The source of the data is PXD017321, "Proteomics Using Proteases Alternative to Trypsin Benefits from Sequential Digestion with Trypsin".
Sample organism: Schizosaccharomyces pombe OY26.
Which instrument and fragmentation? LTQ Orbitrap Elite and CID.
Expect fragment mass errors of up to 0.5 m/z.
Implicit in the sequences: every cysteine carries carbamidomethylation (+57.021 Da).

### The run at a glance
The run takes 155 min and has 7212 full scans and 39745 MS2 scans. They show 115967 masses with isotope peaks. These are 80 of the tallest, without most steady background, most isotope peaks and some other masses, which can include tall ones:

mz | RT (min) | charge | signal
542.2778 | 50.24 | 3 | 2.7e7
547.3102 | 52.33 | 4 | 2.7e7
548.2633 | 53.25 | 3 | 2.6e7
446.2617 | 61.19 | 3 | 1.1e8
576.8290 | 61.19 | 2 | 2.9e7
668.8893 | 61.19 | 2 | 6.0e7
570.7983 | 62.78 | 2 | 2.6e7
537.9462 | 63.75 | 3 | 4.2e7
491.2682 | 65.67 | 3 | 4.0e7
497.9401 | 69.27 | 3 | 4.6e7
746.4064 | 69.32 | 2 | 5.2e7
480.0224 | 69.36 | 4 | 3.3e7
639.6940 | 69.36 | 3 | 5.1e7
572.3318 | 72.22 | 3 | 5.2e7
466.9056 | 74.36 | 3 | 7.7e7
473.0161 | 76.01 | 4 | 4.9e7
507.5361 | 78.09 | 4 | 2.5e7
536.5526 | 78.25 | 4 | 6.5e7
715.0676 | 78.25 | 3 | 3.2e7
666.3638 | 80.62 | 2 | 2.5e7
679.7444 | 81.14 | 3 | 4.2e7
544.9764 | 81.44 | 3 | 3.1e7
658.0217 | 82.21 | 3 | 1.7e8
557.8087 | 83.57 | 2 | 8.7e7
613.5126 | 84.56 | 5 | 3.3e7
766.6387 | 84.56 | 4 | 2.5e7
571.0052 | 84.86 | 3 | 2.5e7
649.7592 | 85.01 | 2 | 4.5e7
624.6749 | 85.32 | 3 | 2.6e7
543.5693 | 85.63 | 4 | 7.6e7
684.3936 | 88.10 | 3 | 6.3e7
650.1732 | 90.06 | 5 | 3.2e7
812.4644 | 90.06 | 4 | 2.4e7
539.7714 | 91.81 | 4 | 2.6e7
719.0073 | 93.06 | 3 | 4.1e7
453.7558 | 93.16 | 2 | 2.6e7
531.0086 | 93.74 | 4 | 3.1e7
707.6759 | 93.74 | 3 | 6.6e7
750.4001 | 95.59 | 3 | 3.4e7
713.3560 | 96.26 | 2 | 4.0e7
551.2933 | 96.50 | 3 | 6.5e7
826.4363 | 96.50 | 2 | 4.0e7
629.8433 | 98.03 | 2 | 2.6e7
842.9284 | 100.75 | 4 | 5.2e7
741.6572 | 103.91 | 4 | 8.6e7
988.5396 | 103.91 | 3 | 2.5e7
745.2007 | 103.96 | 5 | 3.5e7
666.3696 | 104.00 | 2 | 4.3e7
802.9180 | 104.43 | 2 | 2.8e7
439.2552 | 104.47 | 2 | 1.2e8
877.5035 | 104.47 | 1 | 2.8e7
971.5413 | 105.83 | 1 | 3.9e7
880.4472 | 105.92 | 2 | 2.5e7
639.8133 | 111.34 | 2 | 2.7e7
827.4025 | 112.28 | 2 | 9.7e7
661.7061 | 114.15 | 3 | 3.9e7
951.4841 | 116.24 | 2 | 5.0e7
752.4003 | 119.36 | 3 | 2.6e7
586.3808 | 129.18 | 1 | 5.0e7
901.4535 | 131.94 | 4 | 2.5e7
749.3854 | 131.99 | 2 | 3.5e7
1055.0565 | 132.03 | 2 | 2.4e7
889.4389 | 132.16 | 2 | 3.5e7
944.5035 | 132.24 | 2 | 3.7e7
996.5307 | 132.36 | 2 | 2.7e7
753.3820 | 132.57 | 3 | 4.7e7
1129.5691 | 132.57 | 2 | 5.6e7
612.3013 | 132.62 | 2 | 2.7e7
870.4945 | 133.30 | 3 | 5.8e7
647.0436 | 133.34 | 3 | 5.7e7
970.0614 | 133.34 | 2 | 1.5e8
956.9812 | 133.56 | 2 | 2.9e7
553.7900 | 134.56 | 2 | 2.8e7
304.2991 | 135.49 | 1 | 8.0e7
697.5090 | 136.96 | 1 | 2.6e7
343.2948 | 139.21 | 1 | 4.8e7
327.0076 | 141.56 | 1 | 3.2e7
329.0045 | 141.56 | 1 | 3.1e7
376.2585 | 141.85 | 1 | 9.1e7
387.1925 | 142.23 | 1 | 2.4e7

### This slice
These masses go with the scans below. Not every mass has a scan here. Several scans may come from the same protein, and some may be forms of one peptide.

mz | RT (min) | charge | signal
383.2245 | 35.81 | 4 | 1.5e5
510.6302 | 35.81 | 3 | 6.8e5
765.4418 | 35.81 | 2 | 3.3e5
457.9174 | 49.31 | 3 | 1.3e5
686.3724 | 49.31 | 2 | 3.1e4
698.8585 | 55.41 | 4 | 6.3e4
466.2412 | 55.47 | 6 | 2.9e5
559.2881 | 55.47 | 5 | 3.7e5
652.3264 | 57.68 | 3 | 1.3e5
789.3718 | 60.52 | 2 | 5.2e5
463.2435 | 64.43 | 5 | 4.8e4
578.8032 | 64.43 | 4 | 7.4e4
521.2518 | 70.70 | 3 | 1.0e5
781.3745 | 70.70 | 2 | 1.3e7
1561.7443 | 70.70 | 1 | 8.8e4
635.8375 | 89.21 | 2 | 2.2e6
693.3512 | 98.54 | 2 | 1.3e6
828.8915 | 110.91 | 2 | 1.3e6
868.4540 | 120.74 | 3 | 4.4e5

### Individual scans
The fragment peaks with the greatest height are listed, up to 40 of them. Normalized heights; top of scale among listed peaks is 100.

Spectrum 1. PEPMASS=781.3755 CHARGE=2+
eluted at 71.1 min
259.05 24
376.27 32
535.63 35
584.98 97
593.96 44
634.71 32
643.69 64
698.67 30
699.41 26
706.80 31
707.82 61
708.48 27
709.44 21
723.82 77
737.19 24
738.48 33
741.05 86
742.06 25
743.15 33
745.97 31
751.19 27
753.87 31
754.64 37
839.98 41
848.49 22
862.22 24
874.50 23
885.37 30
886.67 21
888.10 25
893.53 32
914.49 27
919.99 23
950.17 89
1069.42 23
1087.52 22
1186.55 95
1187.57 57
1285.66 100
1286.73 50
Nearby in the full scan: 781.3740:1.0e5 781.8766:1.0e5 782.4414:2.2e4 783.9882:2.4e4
Sequences that fit:
  DVANPKMETTVVEE (good)
Peak labels: {"259.05": "y2-18", "376.27": "y3", "593.96": "b11^2", "707.82": "b13^2", "723.82": "y13^2", "885.37": "b8", "1069.42": "b10-18", "1087.52": "b10", "1186.55": "b11", "1187.57": "b11 iso1", "1285.66": "b12", "1286.73": "b12 iso1"}

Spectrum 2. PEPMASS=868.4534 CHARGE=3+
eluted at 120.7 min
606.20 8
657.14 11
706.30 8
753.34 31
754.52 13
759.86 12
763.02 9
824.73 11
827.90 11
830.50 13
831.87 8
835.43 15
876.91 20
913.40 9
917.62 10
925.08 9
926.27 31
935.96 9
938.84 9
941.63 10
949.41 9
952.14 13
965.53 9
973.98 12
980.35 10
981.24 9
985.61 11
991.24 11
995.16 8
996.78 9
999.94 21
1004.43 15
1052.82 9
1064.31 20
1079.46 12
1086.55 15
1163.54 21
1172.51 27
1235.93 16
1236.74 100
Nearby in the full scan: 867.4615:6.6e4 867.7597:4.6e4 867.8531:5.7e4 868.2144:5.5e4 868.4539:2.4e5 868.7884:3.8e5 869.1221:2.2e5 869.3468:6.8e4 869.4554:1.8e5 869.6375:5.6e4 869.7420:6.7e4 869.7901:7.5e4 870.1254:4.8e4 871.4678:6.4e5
Sequences that fit:
  DLVTLKAEDTPEVLNLVFESEKN (firm)
Peak labels: {"606.20": "y5", "657.14": "b12^2", "706.30": "b13^2", "753.34": "y6", "754.52": "y6 iso1", "763.02": "b14^2", "926.27": "b17^2", "965.53": "y8", "985.61": "b9", "1064.31": "b19^2", "1079.46": "y9", "1086.55": "b10"}

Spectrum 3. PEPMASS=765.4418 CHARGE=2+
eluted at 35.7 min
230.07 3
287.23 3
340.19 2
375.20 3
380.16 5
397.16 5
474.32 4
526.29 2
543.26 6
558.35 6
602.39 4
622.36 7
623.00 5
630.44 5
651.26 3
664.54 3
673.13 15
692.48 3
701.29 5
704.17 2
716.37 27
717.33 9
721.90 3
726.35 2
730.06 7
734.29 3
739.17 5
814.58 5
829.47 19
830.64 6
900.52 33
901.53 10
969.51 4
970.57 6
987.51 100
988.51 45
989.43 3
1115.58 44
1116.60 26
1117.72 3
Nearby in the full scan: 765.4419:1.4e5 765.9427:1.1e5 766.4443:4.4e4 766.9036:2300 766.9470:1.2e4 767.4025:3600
Sequences that fit:
  ANTKKSAINQVVTR (firm)
Peak labels: {"287.23": "b3", "375.20": "y3", "397.16": "b4-18", "474.32": "y4", "526.29": "b5-17", "543.26": "b5", "558.35": "y10^2", "622.36": "y11^2", "630.44": "b6", "673.13": "y12^2", "701.29": "b7", "716.37": "y6", "717.33": "y6 iso1", "730.06": "y13^2", "814.58": "b8", "829.47": "y7", "830.64": "y7 iso1", "900.52": "y8", "901.53": "y8 iso1", "969.51": "y9-18", "970.57": "y9-17", "987.51": "y9", "988.51": "y9 iso1", "1115.58": "y10", "1116.60": "y10 iso1"}

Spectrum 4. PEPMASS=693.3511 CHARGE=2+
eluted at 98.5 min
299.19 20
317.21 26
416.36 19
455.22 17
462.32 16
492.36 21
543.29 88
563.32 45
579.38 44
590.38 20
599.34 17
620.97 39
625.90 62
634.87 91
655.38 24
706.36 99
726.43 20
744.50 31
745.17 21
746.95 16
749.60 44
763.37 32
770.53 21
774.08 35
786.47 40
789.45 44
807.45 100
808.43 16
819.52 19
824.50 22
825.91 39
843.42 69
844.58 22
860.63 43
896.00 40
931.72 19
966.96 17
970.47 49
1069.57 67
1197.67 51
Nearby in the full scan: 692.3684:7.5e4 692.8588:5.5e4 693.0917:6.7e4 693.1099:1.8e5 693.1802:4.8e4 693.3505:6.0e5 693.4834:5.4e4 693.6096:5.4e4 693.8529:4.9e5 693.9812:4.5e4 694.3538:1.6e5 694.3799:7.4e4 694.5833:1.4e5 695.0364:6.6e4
Sequences that fit:
  DDKALYTYVQAV (firm)
Peak labels: {"299.19": "y3-18", "317.21": "y3", "416.36": "y4", "543.29": "b5", "579.38": "y5", "599.34": "b10^2", "634.87": "b11^2", "706.36": "b6", "807.45": "b7", "808.43": "b7 iso1", "843.42": "y7", "844.58": "y7 iso1", "970.47": "b8", "1069.57": "b9", "1197.67": "b10"}

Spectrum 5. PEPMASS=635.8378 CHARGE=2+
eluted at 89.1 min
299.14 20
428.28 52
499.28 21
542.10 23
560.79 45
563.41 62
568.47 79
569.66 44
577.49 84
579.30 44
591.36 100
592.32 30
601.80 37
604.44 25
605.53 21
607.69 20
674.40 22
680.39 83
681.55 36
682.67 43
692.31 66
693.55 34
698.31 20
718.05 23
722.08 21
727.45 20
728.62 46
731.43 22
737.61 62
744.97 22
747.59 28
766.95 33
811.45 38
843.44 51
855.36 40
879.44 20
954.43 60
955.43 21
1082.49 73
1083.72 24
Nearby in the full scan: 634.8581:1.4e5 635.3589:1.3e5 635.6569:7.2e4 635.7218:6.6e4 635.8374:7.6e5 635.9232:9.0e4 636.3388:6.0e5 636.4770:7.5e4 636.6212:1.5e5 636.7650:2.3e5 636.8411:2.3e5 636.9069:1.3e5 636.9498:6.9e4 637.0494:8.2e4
Against scan 4, this peptide measures about 115.03 Da lighter. Recurring here: that scan's y5 and y7. Shifted by that mass: that scan's b5 to 428.28 (b4 here), b6 to 591.36 (b5 here), b7 to 692.31 (b6 here), b8 to 855.36 (b7 here), b9 to 954.43 (b8 here).
Sequences that fit:
  DKALYTYVQAV (firm)
Peak labels: {"299.14": "y3-18", "428.28": "b4", "577.49": "b10^2", "579.30": "y5", "591.36": "b5", "592.32": "b5 iso1", "674.40": "b6-18", "680.39": "y6", "681.55": "y6 iso1", "692.31": "b6", "843.44": "y7", "855.36": "b7", "954.43": "b8", "955.43": "b8 iso1", "1082.49": "b9"}

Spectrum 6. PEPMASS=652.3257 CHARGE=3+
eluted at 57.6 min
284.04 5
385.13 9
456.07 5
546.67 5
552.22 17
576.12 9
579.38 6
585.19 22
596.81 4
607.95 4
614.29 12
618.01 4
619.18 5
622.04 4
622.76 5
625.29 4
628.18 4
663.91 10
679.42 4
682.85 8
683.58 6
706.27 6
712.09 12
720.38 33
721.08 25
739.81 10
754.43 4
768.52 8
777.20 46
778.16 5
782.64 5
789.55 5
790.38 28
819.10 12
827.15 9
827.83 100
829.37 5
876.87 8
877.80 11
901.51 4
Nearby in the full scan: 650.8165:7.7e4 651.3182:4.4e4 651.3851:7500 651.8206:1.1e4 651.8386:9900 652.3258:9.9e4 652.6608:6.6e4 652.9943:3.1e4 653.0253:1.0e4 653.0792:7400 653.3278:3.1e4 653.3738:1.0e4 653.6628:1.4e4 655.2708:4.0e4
Sequences that fit:
  DSVTINASKEGVRFSCKG (firm)
Peak labels: {"284.04": "b3-18", "385.13": "b4-18", "552.22": "y15^3 or b11^2", "585.19": "y16^3", "614.29": "y17^3", "679.42": "b13^2", "720.38": "y13^2", "754.43": "y6", "777.20": "y14^2", "827.83": "y15^2", "876.87": "y16^2 or b16^2"}

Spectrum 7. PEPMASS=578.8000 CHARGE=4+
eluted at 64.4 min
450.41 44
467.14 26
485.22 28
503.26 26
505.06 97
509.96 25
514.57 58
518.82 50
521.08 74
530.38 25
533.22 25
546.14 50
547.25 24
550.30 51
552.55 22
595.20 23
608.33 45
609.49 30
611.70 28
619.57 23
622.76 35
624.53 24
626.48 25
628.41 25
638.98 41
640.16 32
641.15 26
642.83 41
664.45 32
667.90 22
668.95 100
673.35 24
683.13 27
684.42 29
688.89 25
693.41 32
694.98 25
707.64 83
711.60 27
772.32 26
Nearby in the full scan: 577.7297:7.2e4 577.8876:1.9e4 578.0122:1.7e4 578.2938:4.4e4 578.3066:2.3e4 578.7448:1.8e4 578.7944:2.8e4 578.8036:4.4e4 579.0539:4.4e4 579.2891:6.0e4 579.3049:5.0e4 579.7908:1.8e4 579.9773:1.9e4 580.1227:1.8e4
Sequences that fit:
  DREELEKRVEEYKKKFGE (firm)
Peak labels: {"608.33": "y5", "642.83": "b10^2", "772.32": "b6"}

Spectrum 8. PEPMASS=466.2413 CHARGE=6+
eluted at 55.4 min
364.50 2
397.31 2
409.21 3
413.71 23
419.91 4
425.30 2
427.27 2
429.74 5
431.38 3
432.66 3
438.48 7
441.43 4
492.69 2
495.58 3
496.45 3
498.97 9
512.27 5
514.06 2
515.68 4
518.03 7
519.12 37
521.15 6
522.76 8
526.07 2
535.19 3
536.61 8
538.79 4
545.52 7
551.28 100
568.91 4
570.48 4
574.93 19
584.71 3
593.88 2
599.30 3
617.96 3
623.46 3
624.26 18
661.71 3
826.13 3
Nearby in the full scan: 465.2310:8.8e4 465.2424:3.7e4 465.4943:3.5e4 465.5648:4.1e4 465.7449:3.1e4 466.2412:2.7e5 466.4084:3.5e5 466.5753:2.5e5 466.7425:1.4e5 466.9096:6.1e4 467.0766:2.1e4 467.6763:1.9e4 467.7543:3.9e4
Sequences that fit:
  DSTHEKLIFAPSRYQYEKSSLHR (firm)
Peak labels: {"425.30": "y3", "512.27": "y4", "536.61": "b9^2", "551.28": "y13^3", "599.30": "y5", "826.13": "y13^2"}

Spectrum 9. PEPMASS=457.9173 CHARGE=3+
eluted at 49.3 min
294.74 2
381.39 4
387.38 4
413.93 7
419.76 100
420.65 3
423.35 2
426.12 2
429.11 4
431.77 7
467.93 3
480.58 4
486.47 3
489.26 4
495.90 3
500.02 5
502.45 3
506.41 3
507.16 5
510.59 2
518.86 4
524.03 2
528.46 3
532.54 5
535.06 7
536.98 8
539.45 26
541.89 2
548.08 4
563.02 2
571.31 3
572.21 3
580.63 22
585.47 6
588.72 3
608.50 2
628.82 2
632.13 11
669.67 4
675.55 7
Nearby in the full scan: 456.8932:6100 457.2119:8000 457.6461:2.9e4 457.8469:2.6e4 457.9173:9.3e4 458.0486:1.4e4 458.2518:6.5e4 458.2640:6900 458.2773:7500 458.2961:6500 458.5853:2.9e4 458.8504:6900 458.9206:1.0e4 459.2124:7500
Sequences that fit:
  DPSLNKEVWKR (firm)
Peak labels: {"419.76": "y10^3", "489.26": "y3", "536.98": "y8^2", "580.63": "y9^2"}

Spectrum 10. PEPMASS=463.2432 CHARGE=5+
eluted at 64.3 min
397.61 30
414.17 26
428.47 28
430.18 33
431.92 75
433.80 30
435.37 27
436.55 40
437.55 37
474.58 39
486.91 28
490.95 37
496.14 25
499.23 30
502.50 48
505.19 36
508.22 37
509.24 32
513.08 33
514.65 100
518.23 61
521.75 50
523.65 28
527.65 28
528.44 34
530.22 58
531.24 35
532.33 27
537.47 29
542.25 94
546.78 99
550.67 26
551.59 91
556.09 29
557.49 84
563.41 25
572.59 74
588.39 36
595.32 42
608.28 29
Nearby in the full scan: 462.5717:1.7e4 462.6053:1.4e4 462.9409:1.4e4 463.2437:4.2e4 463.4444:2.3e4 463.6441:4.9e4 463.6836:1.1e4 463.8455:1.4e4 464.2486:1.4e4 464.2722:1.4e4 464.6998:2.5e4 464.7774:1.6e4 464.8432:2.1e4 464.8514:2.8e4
Sequences that fit:
  DREELEKRVEEYKKKFGE (good)
Peak labels: {"530.22": "b4", "608.28": "y5"}

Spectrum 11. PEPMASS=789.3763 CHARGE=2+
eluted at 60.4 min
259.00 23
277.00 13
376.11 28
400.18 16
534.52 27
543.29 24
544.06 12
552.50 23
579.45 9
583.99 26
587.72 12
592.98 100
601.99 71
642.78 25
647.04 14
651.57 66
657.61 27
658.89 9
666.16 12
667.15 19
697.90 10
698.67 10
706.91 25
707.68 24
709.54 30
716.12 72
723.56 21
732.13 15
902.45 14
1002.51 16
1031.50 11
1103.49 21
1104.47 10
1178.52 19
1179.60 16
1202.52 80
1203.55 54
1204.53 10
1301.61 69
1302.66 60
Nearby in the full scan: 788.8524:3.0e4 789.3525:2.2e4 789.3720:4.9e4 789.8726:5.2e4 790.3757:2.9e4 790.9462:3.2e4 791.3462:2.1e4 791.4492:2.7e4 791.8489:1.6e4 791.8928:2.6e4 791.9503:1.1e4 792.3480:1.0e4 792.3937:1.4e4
Compared with scan 1, this peptide measures about 16.00 Da heavier. Recurring here: that scan's y3. Moved by the same mass, divided by the ion's charge: scan 1's b10 to 1103.49, b11 to 1202.52, b11^2 to 601.99, b12 to 1301.61, b13^2 to 716.12.
Sequences that fit:
  DVANPKM[Oxidation]ETTVVEE (good)
Peak labels: {"259.00": "y2-18", "277.00": "y2", "376.11": "y3", "400.18": "b4", "601.99": "b11^2", "647.04": "y11^2", "651.57": "b12^2", "716.12": "b13^2", "732.13": "y13^2", "1002.51": "b9", "1103.49": "b10", "1104.47": "b10 iso1", "1178.52": "y10", "1179.60": "y10 iso1", "1202.52": "b11", "1203.55": "b11 iso1", "1301.61": "b12", "1302.66": "b12 iso1"}

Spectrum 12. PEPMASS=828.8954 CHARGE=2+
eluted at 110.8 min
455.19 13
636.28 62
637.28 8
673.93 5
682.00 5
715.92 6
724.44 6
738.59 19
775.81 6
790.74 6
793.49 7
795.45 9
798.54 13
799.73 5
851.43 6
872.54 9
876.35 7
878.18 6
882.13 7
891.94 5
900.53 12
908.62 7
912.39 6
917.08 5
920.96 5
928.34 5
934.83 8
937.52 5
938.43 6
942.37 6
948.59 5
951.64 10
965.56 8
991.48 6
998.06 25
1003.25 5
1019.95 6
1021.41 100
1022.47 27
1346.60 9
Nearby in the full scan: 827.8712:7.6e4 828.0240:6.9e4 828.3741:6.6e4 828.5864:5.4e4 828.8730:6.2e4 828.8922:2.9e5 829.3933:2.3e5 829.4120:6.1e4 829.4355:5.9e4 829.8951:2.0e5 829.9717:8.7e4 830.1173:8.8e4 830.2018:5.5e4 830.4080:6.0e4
Sequences that fit:
  DIDQEHLGIPDIEY (good)
Peak labels: {"455.19": "b4-17", "636.28": "y5", "637.28": "y5 iso1", "738.59": "b13^2 or b6", "851.43": "b7", "908.62": "b8", "1021.41": "b9", "1022.47": "b9 iso1", "1346.60": "b12"}

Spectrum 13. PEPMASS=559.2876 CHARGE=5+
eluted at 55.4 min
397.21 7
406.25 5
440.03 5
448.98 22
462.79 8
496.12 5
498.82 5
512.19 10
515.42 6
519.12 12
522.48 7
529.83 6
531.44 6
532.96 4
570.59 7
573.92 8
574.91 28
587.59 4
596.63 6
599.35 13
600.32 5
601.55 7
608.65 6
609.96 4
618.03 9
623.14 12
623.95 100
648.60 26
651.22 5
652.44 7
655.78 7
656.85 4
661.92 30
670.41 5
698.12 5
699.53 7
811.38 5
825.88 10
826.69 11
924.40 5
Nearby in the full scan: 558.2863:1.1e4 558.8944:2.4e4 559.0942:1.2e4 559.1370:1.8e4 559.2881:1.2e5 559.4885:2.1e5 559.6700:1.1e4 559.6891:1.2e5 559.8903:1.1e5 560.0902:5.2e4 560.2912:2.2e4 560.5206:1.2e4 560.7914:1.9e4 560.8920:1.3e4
The same neutral mass as scan 8, at another charge and at about the same time. Shared peaks include scan 8's y4, y5 and y13^2.
Sequences that fit:
  DSTHEKLIFAPSRYQYEKSSLHR (good)
Peak labels: {"512.19": "y4", "599.35": "y5", "600.32": "y5 iso1", "623.95": "y15^3", "811.38": "b7", "825.88": "y13^2", "924.40": "b8"}

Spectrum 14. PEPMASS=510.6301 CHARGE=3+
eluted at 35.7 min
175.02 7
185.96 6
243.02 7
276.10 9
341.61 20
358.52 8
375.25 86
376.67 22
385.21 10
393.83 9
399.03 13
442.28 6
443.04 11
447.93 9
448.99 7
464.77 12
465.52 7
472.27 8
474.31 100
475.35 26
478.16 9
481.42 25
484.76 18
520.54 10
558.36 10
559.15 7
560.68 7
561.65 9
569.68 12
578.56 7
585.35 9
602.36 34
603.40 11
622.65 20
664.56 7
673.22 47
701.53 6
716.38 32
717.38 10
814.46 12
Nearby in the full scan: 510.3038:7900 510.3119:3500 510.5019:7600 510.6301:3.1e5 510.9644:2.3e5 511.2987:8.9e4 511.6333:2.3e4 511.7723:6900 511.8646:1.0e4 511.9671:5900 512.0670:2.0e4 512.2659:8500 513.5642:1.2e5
The same neutral mass as scan 3, at another charge and at about the same time. The peaks in common include scan 3's b7, b8, y3, y4, y6, y10^2, y11^2 and y12^2.
Sequences that fit:
  ANTKKSAINQVVTR (firm)
Peak labels: {"175.02": "y1", "185.96": "b2", "276.10": "y2", "375.25": "y3", "464.77": "b9^2", "474.31": "y4", "475.35": "y4 iso1", "558.36": "y10^2", "578.56": "b11^2", "585.35": "y5-17", "602.36": "y5", "603.40": "y5 iso1", "622.65": "y11^2", "673.22": "y12^2", "701.53": "b7", "716.38": "y6", "717.38": "y6 iso1", "814.46": "b8"}

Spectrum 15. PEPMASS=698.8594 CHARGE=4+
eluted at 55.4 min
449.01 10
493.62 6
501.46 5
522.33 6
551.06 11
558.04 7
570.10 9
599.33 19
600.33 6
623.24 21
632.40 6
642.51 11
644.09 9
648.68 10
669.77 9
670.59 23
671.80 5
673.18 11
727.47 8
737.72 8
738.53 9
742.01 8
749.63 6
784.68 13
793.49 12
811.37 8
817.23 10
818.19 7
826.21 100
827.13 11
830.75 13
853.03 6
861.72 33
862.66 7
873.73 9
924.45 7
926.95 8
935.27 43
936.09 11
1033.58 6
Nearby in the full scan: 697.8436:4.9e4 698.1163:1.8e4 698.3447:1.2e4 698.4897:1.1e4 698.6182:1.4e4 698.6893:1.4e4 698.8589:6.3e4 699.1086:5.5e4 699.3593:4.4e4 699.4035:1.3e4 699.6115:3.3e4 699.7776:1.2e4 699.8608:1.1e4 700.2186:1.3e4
Same neutral mass as scan 8, in a different charge state and at about the same time. Recurring here: that scan's y5, y13^2 and y13^3.
Sequences that fit:
  DSTHEKLIFAPSRYQYEKSSLHR (firm)
Peak labels: {"551.06": "y13^3", "570.10": "b5", "599.33": "y5", "600.33": "y5 iso1", "727.47": "y6", "793.49": "b7-18", "811.37": "b7", "826.21": "y13^2", "830.75": "y20^3", "861.72": "y14^2", "873.73": "b22^3", "924.45": "b8", "935.27": "y15^2", "1033.58": "b17^2"}

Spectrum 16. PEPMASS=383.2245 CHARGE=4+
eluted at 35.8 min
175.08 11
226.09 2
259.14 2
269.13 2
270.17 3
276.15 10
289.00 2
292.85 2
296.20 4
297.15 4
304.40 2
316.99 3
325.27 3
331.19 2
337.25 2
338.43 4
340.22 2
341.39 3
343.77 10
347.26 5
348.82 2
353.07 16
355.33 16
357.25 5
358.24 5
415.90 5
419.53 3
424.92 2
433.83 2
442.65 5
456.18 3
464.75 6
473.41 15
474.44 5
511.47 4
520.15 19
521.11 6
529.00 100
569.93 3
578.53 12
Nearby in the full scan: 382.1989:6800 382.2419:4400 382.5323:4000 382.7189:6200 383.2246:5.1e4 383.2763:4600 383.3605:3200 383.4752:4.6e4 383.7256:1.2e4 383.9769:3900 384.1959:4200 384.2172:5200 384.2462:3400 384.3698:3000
Same neutral mass as scan 14, at another charge and at about the same time. Shared peaks include scan 14's b11^2, y1 and y2.
Sequences that fit:
  ANTKKSAINQVVTR (good)
Peak labels: {"175.08": "y1", "269.13": "b3-18", "276.15": "y2", "353.07": "b10^3", "357.25": "y3-18", "520.15": "b10-18^2 or b10-17^2", "529.00": "b10^2", "578.53": "b11^2"}

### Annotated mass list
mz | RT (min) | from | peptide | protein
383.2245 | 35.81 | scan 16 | ANTKKSAINQVVTR | rpl31
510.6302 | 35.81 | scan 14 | ANTKKSAINQVVTR | rpl31
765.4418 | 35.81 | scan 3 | ANTKKSAINQVVTR | rpl31
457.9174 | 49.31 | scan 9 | DPSLNKEVWKR | rpl31
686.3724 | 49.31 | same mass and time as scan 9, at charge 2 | DPSLNKEVWKR | rpl31
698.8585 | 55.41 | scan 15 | DSTHEKLIFAPSRYQYEKSSLHR | SPAC1093.02
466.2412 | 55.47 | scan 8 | DSTHEKLIFAPSRYQYEKSSLHR | SPAC1093.02
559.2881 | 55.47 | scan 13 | DSTHEKLIFAPSRYQYEKSSLHR | SPAC1093.02
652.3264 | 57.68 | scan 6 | DSVTINASKEGVRFSCKG | pcn1
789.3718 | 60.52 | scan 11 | DVANPKM[Oxidation]ETTVVEE | rpl31
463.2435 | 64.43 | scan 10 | DREELEKRVEEYKKKFGE | SPAC1093.02
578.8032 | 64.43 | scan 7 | DREELEKRVEEYKKKFGE | SPAC1093.02
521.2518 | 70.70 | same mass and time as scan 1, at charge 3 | DVANPKMETTVVEE | rpl31
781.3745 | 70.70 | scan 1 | DVANPKMETTVVEE | rpl31
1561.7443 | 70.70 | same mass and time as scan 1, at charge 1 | DVANPKMETTVVEE | rpl31
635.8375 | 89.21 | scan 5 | DKALYTYVQAV | rpl31
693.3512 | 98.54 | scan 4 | DDKALYTYVQAV | rpl31
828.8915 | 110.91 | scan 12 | DIDQEHLGIPDIEY | pcn1
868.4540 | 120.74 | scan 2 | DLVTLKAEDTPEVLNLVFESEKN | pcn1

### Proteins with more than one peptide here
- Scans 1, 3, 4, 5, 9, 11, 14 and 16: 5 peptides of Large ribosomal subunit protein eL31 (rpl31, Q9URX6). These scans cover residues 2-15, 57-67 and 88-113 of its 113 residues.
- Scans 2, 6 and 12: 3 peptides of Proliferating cell nuclear antigen (pcn1, Q03392). These scans cover residues 86-108, 120-133 and 156-173 of its 260 residues.
- Scans 7, 8, 10, 13 and 15: 2 peptides of Probable pyridoxamine 5'-phosphate oxidase (SPAC1093.02, Q9UTQ1). These scans cover residues 6-28 and 160-177 of its 231 residues.